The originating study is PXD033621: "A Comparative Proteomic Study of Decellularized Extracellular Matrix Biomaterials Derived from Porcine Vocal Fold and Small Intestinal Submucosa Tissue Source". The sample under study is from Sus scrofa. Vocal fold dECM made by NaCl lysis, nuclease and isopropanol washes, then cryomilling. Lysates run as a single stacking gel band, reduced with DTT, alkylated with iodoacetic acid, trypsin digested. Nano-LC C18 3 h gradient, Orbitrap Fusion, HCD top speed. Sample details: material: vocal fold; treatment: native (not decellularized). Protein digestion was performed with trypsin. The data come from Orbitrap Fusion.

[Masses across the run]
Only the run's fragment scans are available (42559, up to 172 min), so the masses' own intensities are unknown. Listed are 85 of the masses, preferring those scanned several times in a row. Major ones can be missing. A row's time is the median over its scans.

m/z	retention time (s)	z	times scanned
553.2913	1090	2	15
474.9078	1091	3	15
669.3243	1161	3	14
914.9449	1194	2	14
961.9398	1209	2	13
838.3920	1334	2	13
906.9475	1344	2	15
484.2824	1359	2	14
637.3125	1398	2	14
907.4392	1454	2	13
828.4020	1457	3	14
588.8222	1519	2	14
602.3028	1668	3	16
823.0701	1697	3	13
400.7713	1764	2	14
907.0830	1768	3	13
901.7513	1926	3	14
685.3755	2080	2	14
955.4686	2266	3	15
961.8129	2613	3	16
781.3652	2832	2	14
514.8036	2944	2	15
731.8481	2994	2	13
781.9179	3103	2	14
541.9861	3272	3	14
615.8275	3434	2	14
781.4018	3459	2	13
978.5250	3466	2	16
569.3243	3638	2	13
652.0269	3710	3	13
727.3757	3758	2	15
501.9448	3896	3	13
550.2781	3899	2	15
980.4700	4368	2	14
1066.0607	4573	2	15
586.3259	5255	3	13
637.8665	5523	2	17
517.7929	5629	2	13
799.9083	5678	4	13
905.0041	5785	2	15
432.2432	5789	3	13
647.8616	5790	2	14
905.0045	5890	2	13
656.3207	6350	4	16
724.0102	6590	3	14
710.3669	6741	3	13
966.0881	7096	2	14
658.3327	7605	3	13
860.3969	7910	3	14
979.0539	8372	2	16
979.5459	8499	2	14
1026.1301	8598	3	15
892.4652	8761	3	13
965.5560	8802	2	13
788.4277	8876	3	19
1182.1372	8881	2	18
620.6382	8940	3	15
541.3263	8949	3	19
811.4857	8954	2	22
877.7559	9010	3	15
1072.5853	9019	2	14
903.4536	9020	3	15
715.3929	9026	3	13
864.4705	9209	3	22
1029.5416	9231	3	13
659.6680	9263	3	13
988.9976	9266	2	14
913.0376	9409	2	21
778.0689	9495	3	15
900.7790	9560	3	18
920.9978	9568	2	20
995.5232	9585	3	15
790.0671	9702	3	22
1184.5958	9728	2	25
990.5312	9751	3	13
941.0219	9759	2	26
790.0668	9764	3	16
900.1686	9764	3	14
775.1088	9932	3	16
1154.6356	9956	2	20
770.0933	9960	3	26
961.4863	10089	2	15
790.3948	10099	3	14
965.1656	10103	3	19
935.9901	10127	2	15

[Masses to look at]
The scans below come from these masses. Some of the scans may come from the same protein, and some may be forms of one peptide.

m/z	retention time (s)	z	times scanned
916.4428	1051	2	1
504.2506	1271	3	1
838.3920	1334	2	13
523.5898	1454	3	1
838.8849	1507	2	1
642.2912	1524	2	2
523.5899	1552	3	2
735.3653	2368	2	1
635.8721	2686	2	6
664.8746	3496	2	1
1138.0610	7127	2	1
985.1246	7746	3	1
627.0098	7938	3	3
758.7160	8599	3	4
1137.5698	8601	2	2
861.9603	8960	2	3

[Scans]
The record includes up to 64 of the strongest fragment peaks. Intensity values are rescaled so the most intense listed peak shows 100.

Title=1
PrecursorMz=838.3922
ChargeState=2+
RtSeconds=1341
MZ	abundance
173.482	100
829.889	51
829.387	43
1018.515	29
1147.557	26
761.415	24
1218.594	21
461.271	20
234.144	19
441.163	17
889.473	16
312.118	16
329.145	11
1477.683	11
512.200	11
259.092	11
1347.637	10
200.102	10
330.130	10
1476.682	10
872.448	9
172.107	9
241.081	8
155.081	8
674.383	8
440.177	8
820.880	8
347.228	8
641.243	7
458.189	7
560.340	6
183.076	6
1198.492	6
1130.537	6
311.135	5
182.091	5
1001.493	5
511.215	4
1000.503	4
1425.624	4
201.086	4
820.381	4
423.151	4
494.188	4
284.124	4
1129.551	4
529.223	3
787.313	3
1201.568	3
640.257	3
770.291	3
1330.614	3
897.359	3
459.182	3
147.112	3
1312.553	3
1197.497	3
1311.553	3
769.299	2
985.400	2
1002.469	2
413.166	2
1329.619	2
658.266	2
First choice: QAEEAEEQSNVNLSK [99%]
Protein: Myosin-1 (MYH1, Q9TV61) (or a close relative)
Fragment ions: 147.112 = y1 | 172.107 = a2 | 182.091 = b2-H2O | 183.076 = b2-NH3 | 200.102 = b2 | 201.086 = int AE | 234.144 = y2 | 241.081 = int EE-H2O | 259.092 = int EE | 311.135 = b3-H2O | 312.118 = b3-NH3 | 329.145 = b3 | 330.130 = int AEE | 347.228 = y3 | 440.177 = b4-H2O | 441.163 = b4-NH3 | 458.189 = b4 | 459.182 = int EQSN | 461.271 = y4 | 511.215 = b5-H2O | 512.200 = b5-NH3 | 529.223 = b5 | 560.340 = y5 | 640.257 = b6-H2O | 641.243 = b6-NH3 | 658.266 = b6 | 674.383 = y6 | 761.415 = y7 | 769.299 = b7-H2O | 787.313 = b7 | 829.387 = precursor-H2O++ | 829.889 = precursor-H2O++ iso1 | 872.448 = y8-NH3 | 889.473 = y8 | 897.359 = b8-H2O | 1000.503 = y9-H2O | 1001.493 = y9-NH3 | 1018.515 = y9 | 1129.551 = y10-H2O | 1130.537 = y10-NH3 | 1147.557 = y10 | 1197.497 = b11-H2O | 1198.492 = b11-NH3 | 1201.568 = y11-NH3 | 1218.594 = y11 | 1311.553 = b12-H2O | 1312.553 = b12-H2O iso1 | 1329.619 = y12-H2O | 1330.614 = y12-NH3 | 1347.637 = y12 | 1476.682 = y13 | 1477.683 = y13 iso1

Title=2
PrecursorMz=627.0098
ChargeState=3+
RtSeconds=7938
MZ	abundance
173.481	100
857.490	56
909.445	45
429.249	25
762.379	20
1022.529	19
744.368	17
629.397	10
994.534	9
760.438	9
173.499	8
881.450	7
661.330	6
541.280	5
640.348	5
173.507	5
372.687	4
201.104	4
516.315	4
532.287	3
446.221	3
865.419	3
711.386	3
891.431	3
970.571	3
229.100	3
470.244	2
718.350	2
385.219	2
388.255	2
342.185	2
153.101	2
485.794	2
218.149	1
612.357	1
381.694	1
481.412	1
First choice: RIDFETFLPMLQAVAK [99%]
Protein: a variant or close relative of Myosin light chain 6B (MYL6, A0A8D1D841)
Fragment ions: 201.104 = int PM-CO | 218.149 = y2 | 229.100 = int PM | 342.185 = int LPM | 372.687 = b6-H2O++ | 381.694 = b6++ | 385.219 = b3 | 388.255 = y4 | 429.249 = y8++ | 446.221 = b7-H2O++ | 470.244 = int PMLQ | 485.794 = y9++ | 516.315 = y5 | 532.287 = b4 | 541.280 = int PMLQA | 629.397 = y6 | 640.348 = int PMLQAV | 661.330 = b5 | 744.368 = b6-H2O | 760.438 = y7 | 762.379 = b6 | 857.490 = y8 | 881.450 = a7 | 891.431 = b7-H2O | 909.445 = b7 | 970.571 = y9 | 994.534 = a8 | 1022.529 = b8

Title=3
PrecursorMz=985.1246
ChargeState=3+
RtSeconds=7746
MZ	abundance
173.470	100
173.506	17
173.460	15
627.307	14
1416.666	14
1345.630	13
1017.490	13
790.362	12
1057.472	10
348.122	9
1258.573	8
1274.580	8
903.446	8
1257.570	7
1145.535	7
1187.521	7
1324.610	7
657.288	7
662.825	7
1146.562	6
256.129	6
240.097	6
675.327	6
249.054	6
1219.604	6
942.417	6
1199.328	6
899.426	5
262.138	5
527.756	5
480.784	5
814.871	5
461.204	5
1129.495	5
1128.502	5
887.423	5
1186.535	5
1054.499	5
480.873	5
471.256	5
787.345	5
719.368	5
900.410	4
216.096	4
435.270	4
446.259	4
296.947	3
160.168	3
First choice: SC[+58.0055]VLFNC[+58.0055]AALASQIAAEQNLDNDEGLK [90%]
Protein: Programmed cell death 6-interacting protein (PDCD6IP, A0A8D0Q6H0)
Fragment ions: 249.054 = b2 | 348.122 = b3 | 446.259 = y4 | 461.204 = b4 | 675.327 = y6 | 790.362 = y7 | 899.426 = y17-H2O++ | 903.446 = y8 | 1017.490 = y9 | 1128.502 = y10-NH3 | 1129.495 = y10-NH3 iso1 | 1145.535 = y10 | 1257.570 = y11-NH3 | 1258.573 = y11-NH3 iso1 | 1274.580 = y11 | 1345.630 = y12 | 1416.666 = y13

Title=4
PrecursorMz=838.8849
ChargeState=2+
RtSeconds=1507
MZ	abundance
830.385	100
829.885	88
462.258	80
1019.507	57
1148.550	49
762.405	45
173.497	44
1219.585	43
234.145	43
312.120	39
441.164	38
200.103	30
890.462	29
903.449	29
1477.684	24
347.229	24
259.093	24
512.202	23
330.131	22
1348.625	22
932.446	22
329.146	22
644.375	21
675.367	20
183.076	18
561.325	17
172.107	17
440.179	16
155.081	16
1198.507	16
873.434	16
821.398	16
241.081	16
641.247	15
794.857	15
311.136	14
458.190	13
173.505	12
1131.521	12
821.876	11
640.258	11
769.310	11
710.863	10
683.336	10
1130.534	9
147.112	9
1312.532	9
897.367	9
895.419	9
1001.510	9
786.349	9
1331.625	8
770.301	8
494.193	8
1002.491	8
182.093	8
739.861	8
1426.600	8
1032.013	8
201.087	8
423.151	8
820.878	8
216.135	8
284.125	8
Relative to scan 1, the neutral mass is about 0.99 Da heavier. Recurring here: that scan's b2, b3, b4, y1, y2 and y3. Shifted by that mass: that scan's y4 to 462.258, y5 to 561.325, y6 to 675.367, y7 to 762.405, y8 to 890.462.
First choice: QAEEAEEQSNVN[+0.9840]LSK [99%]
Protein: Myosin-1 (MYH1, Q9TV61) (or a close relative)
Fragment ions: 147.112 = y1 | 172.107 = a2 | 182.093 = b2-H2O | 183.076 = b2-NH3 | 200.103 = b2 | 201.087 = int AE | 216.135 = y2-H2O | 234.145 = y2 | 241.081 = int EE-H2O | 259.093 = int EE | 311.136 = b3-H2O | 312.120 = b3-NH3 | 329.146 = b3 | 330.131 = int AEE | 347.229 = y3 | 440.179 = b4-H2O | 441.164 = b4-NH3 | 458.190 = b4 | 462.258 = y4 | 512.202 = b5-NH3 | 561.325 = y5 | 640.258 = b6-H2O | 641.247 = b6-NH3 | 675.367 = y6 | 762.405 = y7 | 769.310 = b7-H2O | 829.885 = precursor-H2O++ | 830.385 = precursor-NH3++ | 873.434 = y8-NH3 | 890.462 = y8 | 897.367 = b8-H2O | 1001.510 = y9-H2O | 1002.491 = y9-NH3 | 1019.507 = y9 | 1130.534 = y10-H2O | 1131.521 = y10-NH3 | 1148.550 = y10 | 1198.507 = b11-NH3 | 1219.585 = y11 | 1312.532 = b12-H2O | 1348.625 = y12 | 1426.600 = b13-NH3 | 1477.684 = y13

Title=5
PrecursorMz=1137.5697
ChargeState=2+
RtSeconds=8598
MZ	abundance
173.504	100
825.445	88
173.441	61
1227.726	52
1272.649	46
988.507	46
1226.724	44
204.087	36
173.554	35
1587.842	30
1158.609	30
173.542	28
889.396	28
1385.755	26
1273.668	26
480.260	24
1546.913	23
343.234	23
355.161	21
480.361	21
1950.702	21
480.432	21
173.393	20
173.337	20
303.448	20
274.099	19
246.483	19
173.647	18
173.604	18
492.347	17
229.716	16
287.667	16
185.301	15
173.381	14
First choice: DGTVLC[+58.0055]ELINGLYPEGQAPVK [90%]
Protein: Transgelin (TAGLN2, A0A4X1VW58)
Fragment ions: 274.099 = b3 | 343.234 = y3 | 355.161 = b4-H2O | 825.445 = y8 | 889.396 = b8 | 988.507 = y9 | 1158.609 = y11 | 1272.649 = y12 | 1385.755 = y13

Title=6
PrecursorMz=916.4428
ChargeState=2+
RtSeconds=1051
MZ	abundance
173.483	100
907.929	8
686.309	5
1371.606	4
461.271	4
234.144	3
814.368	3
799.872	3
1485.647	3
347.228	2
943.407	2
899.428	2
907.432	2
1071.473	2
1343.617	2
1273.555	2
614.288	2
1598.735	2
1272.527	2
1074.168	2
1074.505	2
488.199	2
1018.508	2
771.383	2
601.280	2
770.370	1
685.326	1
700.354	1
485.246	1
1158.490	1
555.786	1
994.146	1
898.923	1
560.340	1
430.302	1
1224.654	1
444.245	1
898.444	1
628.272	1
Against scan 1, the neutral mass is about 156.10 Da heavier. Shared peaks include scan 1's y2, y3, y4, y5 and y9. Moved by the same mass: that scan's b3 to 485.246 (b4 here), b4 to 614.288 (b5 here), b5 to 685.326 (b6 here), b6 to 814.368 (b7 here), b7 to 943.407 (b8 here).
First choice: RQAEEAEEQSNVNLSK [99%]
Protein: Myosin-1 (MYH1, Q9TV61) (or a close relative)
Fragment ions: 234.144 = y2 | 347.228 = y3 | 444.245 = y4-NH3 | 461.271 = y4 | 485.246 = b4 | 560.340 = y5 | 601.280 = y11-NH3++ | 614.288 = b5 | 685.326 = b6 | 686.309 = b12++ | 799.872 = b14++ | 814.368 = b7 | 907.432 = precursor-H2O++ | 907.929 = precursor-NH3++ | 943.407 = b8 | 1018.508 = y9 | 1071.473 = b9 | 1158.490 = b10 | 1272.527 = b11 | 1343.617 = a12 | 1371.606 = b12 | 1485.647 = b13 | 1598.735 = b14

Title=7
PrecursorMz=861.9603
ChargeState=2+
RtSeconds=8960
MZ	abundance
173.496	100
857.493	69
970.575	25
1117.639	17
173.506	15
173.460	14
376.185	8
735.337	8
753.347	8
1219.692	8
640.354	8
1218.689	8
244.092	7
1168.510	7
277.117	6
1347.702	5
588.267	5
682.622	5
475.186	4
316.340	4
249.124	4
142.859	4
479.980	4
Relative to scan 2, this peptide measures about 156.10 Da lighter. Shared peaks include scan 2's y8 and y9. Moved by the same mass: that scan's b4 to 376.185 (b3 here), b7 to 753.347 (b6 here).
First choice: IDFETFLPMLQAVAK [90%]
Protein: a variant or close relative of Myosin light chain 6B (MYL6, A0A8D1D841)
Fragment ions: 249.124 = int TF | 277.117 = int FE | 376.185 = b3 | 588.267 = b5-H2O | 735.337 = b6-H2O | 753.347 = b6 | 857.493 = y8 | 970.575 = y9 | 1117.639 = y10 | 1218.689 = y11 | 1219.692 = y11 iso1

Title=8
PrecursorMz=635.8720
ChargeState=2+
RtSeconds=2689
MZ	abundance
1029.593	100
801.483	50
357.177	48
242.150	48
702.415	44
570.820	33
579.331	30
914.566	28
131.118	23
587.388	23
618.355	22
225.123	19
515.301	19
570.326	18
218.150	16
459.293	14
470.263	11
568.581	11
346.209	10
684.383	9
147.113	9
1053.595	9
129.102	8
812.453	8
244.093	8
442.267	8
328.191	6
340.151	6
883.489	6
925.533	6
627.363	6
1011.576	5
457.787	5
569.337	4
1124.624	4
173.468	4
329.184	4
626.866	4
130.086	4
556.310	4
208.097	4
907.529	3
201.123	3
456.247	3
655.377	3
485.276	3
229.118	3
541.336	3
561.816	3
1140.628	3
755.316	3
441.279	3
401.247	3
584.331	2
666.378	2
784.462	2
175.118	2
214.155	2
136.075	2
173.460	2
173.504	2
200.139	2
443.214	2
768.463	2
First choice: LQDLVDKLQAK [99%]
Protein: Myosin-1 (MYH1, Q9TV61) (or a close relative)
Fragment ions: 129.102 = y1-H2O | 130.086 = y1-NH3 | 147.113 = y1 | 200.139 = y2-H2O | 201.123 = y2-NH3 | 214.155 = a2 | 218.150 = y2 | 225.123 = b2-NH3 | 229.118 = int DL | 242.150 = b2 | 244.093 = int QD | 329.184 = a3 | 340.151 = b3-NH3 | 346.209 = y3 | 357.177 = b3 | 401.247 = y7++ | 441.279 = y4-H2O | 442.267 = y4-NH3 | 443.214 = int DLVD | 456.247 = int QDLV | 457.787 = y8++ | 459.293 = y4 | 470.263 = b4 | 485.276 = int DKLQ | 515.301 = y9++ | 570.326 = y10-H2O++ | 570.820 = y10-NH3++ | 579.331 = y10++ | 587.388 = y5 | 626.866 = precursor-H2O++ | 627.363 = precursor-NH3++ | 702.415 = y6 | 784.462 = y7-NH3 | 801.483 = y7 | 812.453 = b7 | 907.529 = b8-H2O | 914.566 = y8 | 925.533 = b8 | 1011.576 = y9-H2O | 1029.593 = y9 | 1053.595 = b9 | 1124.624 = b10 | 1140.628 = y10-NH3

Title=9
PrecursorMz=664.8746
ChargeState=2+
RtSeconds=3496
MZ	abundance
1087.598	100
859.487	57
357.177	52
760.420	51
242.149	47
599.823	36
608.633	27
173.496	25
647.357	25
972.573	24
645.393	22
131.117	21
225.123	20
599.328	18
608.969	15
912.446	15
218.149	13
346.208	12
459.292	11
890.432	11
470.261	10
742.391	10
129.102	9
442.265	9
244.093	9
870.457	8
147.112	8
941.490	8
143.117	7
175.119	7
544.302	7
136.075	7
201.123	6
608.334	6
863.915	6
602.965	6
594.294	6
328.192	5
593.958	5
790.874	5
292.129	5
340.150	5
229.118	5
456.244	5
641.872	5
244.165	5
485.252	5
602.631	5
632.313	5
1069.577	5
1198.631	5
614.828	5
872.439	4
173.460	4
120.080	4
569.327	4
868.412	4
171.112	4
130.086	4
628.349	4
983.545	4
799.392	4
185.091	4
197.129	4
Relative to scan 8, the neutral mass is about 58.01 Da heavier. The peaks in common include scan 8's b2, b3, b4, y1, y2, y3 and y4. Moved by the same mass: that scan's b7 to 870.457, b8 to 983.545, y5 to 645.393, y6 to 760.420, y7 to 859.487.
First choice: LQDLVDK[+58.0055]LQAK [75%]
Protein: Myosin-1 (MYH1, Q9TV61) (or a close relative), if the peptide is right
Fragment ions: 129.102 = y1-H2O | 130.086 = y1-NH3 | 147.112 = y1 | 201.123 = y2-NH3 | 218.149 = y2 | 225.123 = b2-NH3 | 229.118 = int DL | 242.149 = b2 | 244.093 = int QD | 340.150 = b3-NH3 | 346.208 = y3 | 357.177 = b3 | 442.265 = y4-NH3 | 456.244 = int QDLV | 459.292 = y4 | 470.261 = b4 | 544.302 = y9++ | 569.327 = b5 | 599.328 = y10-H2O++ | 599.823 = y10-NH3++ | 608.334 = y10++ | 645.393 = y5 | 760.420 = y6 | 859.487 = y7 | 870.457 = b7 | 972.573 = y8 | 983.545 = b8 | 1087.598 = y9 | 1198.631 = y10-NH3

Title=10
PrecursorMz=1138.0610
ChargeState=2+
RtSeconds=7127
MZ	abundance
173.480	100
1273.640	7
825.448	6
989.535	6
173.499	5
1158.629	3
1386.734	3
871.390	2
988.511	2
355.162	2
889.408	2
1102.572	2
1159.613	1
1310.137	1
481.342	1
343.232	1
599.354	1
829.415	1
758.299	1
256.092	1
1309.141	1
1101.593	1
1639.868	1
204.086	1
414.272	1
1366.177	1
Relative to scan 5, the neutral mass is about 0.98 Da heavier. Shared peaks include that scan's b8, y3, y8, y9 and y11. Moved by the same mass: scan 5's y12 to 1273.640, y13 to 1386.734.
First choice: DGTVLC[+58.0055]ELIN[+0.9840]GLYPEGQAPVK [85%]
Protein: Transgelin (TAGLN2, A0A4X1VW58)
Fragment ions: 256.092 = b3-H2O | 343.232 = y3 | 355.162 = b4-H2O | 414.272 = y4 | 599.354 = y6 | 758.299 = b7-H2O | 825.448 = y8 | 871.390 = b8-H2O | 889.408 = b8 | 988.511 = y9 | 1101.593 = y10 | 1158.629 = y11 | 1273.640 = y12 | 1386.734 = y13

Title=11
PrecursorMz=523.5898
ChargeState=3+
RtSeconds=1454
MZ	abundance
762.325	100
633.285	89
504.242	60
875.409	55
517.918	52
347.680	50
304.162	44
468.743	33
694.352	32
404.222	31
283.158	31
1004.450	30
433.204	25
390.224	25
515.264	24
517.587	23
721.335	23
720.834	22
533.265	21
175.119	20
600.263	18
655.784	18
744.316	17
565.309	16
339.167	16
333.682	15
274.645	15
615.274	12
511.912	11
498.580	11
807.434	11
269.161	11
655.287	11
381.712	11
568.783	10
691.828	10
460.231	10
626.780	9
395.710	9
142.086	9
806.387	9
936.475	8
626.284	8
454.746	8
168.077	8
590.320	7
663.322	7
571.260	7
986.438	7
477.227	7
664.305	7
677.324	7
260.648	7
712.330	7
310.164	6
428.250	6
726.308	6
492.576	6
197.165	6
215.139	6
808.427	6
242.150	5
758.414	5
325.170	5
First choice: K[+58.0055]LQHELEEAEER [70%]
Protein: Myosin-1 (MYH1, Q9TV61) (or a close relative), if the peptide is right
Fragment ions: 142.086 = b2-NH3++ | 175.119 = y1 | 242.150 = int LQ | 274.645 = b4-NH3++ | 283.158 = b4++ | 304.162 = y2 | 339.167 = b5-NH3++ | 347.680 = b5++ | 395.710 = b6-NH3++ | 404.222 = b6++ | 428.250 = b3 | 433.204 = y3 | 460.231 = b7-NH3++ | 468.743 = b7++ | 504.242 = y4 | 517.587 = precursor-H2O+++ | 517.918 = precursor-NH3+++ | 533.265 = b8++ | 565.309 = b4 | 568.783 = b9++ | 571.260 = y9++ | 615.274 = y5-H2O | 626.284 = y10-H2O++ | 626.780 = y10-NH3++ | 633.285 = y5 | 677.324 = b5-NH3 | 691.828 = y11++ | 694.352 = b5 | 744.316 = y6-H2O | 762.325 = y6 | 807.434 = b6 | 875.409 = y7 | 936.475 = b7 | 986.438 = y8-H2O | 1004.450 = y8

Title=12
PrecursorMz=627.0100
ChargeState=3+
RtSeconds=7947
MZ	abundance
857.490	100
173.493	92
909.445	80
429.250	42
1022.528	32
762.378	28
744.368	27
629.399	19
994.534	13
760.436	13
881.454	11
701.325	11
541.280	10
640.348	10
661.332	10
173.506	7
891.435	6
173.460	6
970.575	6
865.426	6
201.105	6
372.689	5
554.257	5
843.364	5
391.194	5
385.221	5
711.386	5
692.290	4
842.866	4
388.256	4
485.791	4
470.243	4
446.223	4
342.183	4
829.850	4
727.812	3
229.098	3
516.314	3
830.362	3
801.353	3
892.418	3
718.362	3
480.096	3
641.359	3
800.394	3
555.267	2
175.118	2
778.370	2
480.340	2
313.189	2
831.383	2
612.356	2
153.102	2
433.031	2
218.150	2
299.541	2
The same precursor as scan 2 and at about the same time. Shared peaks include scan 2's y4, y5, y6, y7, y8, y8++, y9 and y9++.
First choice: RIDFETFLPMLQAVAK [99%]
Protein: a variant or close relative of Myosin light chain 6B (MYL6, A0A8D1D841)
Fragment ions: 218.150 = y2 | 313.189 = int LQA | 342.183 = int LPM | 372.689 = b6-H2O++ | 385.221 = b3 | 388.256 = y4 | 429.250 = y8++ | 446.223 = b7-H2O++ | 470.243 = int PMLQ | 485.791 = y9++ | 516.314 = y5 | 541.280 = int PMLQA | 629.399 = y6 | 640.348 = int PMLQAV | 661.332 = b5 | 744.368 = b6-H2O | 760.436 = y7 | 762.378 = b6 | 857.490 = y8 | 881.454 = a7 | 891.435 = b7-H2O | 892.418 = b7-NH3 | 909.445 = b7 | 970.575 = y9 | 994.534 = a8 | 1022.528 = b8

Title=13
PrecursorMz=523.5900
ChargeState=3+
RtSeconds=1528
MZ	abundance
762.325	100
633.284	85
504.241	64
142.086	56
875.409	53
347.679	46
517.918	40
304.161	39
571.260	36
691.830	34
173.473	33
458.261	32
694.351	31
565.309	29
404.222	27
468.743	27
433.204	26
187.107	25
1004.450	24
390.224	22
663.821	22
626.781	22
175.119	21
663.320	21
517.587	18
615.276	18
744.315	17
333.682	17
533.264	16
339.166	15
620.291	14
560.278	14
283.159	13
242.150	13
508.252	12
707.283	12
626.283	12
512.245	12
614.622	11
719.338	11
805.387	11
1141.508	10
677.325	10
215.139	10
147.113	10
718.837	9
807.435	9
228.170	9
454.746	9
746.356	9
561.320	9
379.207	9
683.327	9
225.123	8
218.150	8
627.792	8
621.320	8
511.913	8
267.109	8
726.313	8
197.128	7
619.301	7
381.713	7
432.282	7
First choice: K[+58.0055]LQHELEEAEER [75%]
Protein: Myosin-1 (MYH1, Q9TV61) (or a close relative), if the peptide is right
Fragment ions: 142.086 = b2-NH3++ | 175.119 = y1 | 242.150 = int LQ | 267.109 = int HE | 283.159 = b4++ | 304.161 = y2 | 339.166 = b5-NH3++ | 347.679 = b5++ | 379.207 = int LQH | 404.222 = b6++ | 433.204 = y3 | 468.743 = b7++ | 504.241 = y4 | 508.252 = int LQHE | 517.587 = precursor-H2O+++ | 517.918 = precursor-NH3+++ | 533.264 = b8++ | 565.309 = b4 | 571.260 = y9++ | 615.276 = y5-H2O | 626.283 = y10-H2O++ | 626.781 = y10-NH3++ | 633.284 = y5 | 677.325 = b5-NH3 | 691.830 = y11++ | 694.351 = b5 | 744.315 = y6-H2O | 762.325 = y6 | 807.435 = b6 | 875.409 = y7 | 1004.450 = y8 | 1141.508 = y9

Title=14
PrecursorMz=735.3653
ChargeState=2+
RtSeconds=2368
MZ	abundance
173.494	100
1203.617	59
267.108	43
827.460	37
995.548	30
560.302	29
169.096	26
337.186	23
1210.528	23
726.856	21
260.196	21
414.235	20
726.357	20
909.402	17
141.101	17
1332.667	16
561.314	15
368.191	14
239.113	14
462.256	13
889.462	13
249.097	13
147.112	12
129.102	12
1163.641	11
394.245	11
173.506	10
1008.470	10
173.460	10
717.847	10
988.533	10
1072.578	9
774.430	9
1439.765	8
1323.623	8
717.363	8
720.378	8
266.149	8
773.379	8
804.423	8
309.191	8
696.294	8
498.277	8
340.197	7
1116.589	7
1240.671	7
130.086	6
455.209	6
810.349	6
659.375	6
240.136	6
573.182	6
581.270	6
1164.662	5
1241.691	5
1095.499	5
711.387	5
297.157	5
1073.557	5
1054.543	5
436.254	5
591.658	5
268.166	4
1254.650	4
First choice: HESQVDNVVSDLK [99%]
Protein: Receptor expression-enhancing protein (A0A4X1U2A9)
Fragment ions: 129.102 = y1-H2O | 130.086 = y1-NH3 | 147.112 = y1 | 239.113 = a2 | 249.097 = b2-H2O | 260.196 = y2 | 267.108 = b2 | 455.209 = b8++ | 462.256 = y4 | 561.314 = y5 | 581.270 = b5 | 696.294 = b6 | 726.357 = precursor-H2O++ | 726.856 = precursor-NH3++ | 774.430 = y7 | 810.349 = b7 | 889.462 = y8 | 909.402 = b8 | 988.533 = y9 | 1008.470 = b9 | 1095.499 = b10 | 1116.589 = y10 | 1203.617 = y11 | 1210.528 = b11 | 1323.623 = b12 | 1332.667 = y12

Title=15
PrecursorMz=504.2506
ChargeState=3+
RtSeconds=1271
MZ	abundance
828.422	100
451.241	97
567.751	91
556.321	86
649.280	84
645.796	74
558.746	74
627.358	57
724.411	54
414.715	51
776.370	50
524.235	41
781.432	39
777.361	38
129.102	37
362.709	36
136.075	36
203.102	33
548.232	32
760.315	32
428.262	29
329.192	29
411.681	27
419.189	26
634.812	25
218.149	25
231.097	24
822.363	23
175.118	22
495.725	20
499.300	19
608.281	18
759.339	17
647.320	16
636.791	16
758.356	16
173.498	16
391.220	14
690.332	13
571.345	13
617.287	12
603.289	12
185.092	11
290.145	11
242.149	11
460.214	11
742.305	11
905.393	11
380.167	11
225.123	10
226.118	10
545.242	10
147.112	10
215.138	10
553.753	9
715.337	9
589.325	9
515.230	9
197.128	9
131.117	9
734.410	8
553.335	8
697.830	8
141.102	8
First choice: VKELTYQTEEDR [99%]
Protein: Myosin-1 (MYH1, Q9TV61) (or a close relative)
Fragment ions: 136.075 = Y immonium | 175.118 = y1 | 290.145 = y2 | 380.167 = y6-H2O++ | 419.189 = y3 | 548.232 = y4 | 553.335 = b5-H2O | 571.345 = b5 | 649.280 = y5 | 697.830 = y11-NH3++ | 734.410 = b6 | 760.315 = y6-NH3

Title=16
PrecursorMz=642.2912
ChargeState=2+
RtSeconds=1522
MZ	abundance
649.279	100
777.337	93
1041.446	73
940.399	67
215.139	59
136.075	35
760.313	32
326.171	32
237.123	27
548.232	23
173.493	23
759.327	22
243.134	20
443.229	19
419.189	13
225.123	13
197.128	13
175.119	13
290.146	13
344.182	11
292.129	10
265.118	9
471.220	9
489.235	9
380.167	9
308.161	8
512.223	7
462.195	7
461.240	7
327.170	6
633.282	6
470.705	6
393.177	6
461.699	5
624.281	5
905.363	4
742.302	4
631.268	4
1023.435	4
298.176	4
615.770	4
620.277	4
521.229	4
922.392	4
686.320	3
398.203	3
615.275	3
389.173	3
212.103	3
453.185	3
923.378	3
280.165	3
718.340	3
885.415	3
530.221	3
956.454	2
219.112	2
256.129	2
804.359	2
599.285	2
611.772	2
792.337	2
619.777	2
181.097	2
Compared with scan 15, this peptide measures about 227.16 Da lighter. Recurring here: scan 15's y1, y2, y3, y4 and y5. Moved by the same mass: scan 15's b5 to 344.182 (b3 here).
First choice: ELTYQTEEDR [99%]
Protein: Myosin-1 (MYH1, Q9TV61) (or a close relative)
Fragment ions: 136.075 = Y immonium | 175.119 = y1 | 215.139 = a2 | 225.123 = b2-H2O | 237.123 = int TY-CO | 243.134 = b2 | 265.118 = int TY | 290.146 = y2 | 292.129 = int YQ | 326.171 = b3-H2O | 344.182 = b3 | 380.167 = y6-H2O++ | 389.173 = y6++ | 393.177 = int TYQ | 419.189 = y3 | 461.699 = y7-H2O++ | 462.195 = y7-NH3++ | 470.705 = y7++ | 489.235 = b4-H2O | 512.223 = y8-H2O++ | 521.229 = y8++ | 530.221 = y4-H2O | 548.232 = y4 | 631.268 = y5-H2O | 633.282 = precursor-H2O++ | 649.279 = y5 | 718.340 = b6-H2O | 759.327 = y6-H2O | 760.313 = y6-NH3 | 777.337 = y6 | 922.392 = y7-H2O | 923.378 = y7-NH3 | 940.399 = y7 | 1023.435 = y8-H2O | 1041.446 = y8

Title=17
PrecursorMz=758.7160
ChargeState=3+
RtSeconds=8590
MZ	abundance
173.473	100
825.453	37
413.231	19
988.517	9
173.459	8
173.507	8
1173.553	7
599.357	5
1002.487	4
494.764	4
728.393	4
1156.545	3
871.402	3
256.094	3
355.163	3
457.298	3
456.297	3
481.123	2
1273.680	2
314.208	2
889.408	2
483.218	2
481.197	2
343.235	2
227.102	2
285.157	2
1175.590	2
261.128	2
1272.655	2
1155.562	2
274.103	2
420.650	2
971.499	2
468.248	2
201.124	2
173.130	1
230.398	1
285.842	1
Same neutral mass as scan 5, in a different charge state and at about the same time. Recurring here: scan 5's b3, b8, y3, y8, y9 and y12.
First choice: DGTVLC[+58.0055]ELINGLYPEGQAPVK [90%]
Protein: Transgelin (TAGLN2, A0A4X1VW58)
Fragment ions: 173.130 = int TV-CO | 201.124 = int TV | 227.102 = int PE | 256.094 = b3-H2O | 274.103 = b3 | 285.157 = int ING | 314.208 = int TVL | 343.235 = y3 | 355.163 = b4-H2O | 413.231 = y8++ | 468.248 = b5-H2O | 494.764 = y9++ | 599.357 = y6 | 728.393 = y7 | 825.453 = y8 | 871.402 = b8-H2O | 889.408 = b8 | 971.499 = y9-NH3 | 988.517 = y9 | 1002.487 = b9 | 1155.562 = b11-H2O | 1156.545 = b11-NH3 | 1173.553 = b11 | 1272.655 = y12

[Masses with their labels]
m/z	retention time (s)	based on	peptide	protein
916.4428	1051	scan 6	RQAEEAEEQSNVNLSK	MYH1 (or a close relative)
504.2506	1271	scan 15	VKELTYQTEEDR	MYH1 (or a close relative)
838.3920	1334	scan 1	QAEEAEEQSNVNLSK	MYH1 (or a close relative)
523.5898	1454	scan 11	K[+58.0055]LQHELEEAEER (uncertain)	MYH1 (or a close relative), if the peptide is right
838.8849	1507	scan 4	QAEEAEEQSNVN[+0.9840]LSK	MYH1 (or a close relative)
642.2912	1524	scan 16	ELTYQTEEDR	MYH1 (or a close relative)
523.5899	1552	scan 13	K[+58.0055]LQHELEEAEER (uncertain)	MYH1 (or a close relative), if the peptide is right
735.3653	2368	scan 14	HESQVDNVVSDLK	Receptor expression-enhancing protein (A0A4X1U2A9)
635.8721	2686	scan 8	LQDLVDKLQAK	MYH1 (or a close relative)
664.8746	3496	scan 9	LQDLVDK[+58.0055]LQAK (uncertain)	MYH1 (or a close relative), if the peptide is right
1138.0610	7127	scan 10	DGTVLC[+58.0055]ELIN[+0.9840]GLYPEGQAPVK	TAGLN2
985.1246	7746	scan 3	SC[+58.0055]VLFNC[+58.0055]AALASQIAAEQNLDNDEGLK	PDCD6IP
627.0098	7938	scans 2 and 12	RIDFETFLPMLQAVAK	a variant or close relative of MYL6
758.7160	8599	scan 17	DGTVLC[+58.0055]ELINGLYPEGQAPVK	TAGLN2
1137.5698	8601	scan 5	DGTVLC[+58.0055]ELINGLYPEGQAPVK	TAGLN2
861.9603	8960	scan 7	IDFETFLPMLQAVAK	a variant or close relative of MYL6

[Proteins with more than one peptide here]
- Scans 1, 4, 6, 8, 15 and 16: 5 peptides of Myosin-1 (MYH1, Q9TV61). These scans cover residues 1851-1862, 1868-1878 and 1884-1899 of its 1939 residues. Each could also come from a close relative. Scans 9, 11 and 13 may belong here too.
- Scans 2, 7 and 12: 2 peptides of Myosin light chain 6B (MYL6, A0A8D1D841) or of its close relatives.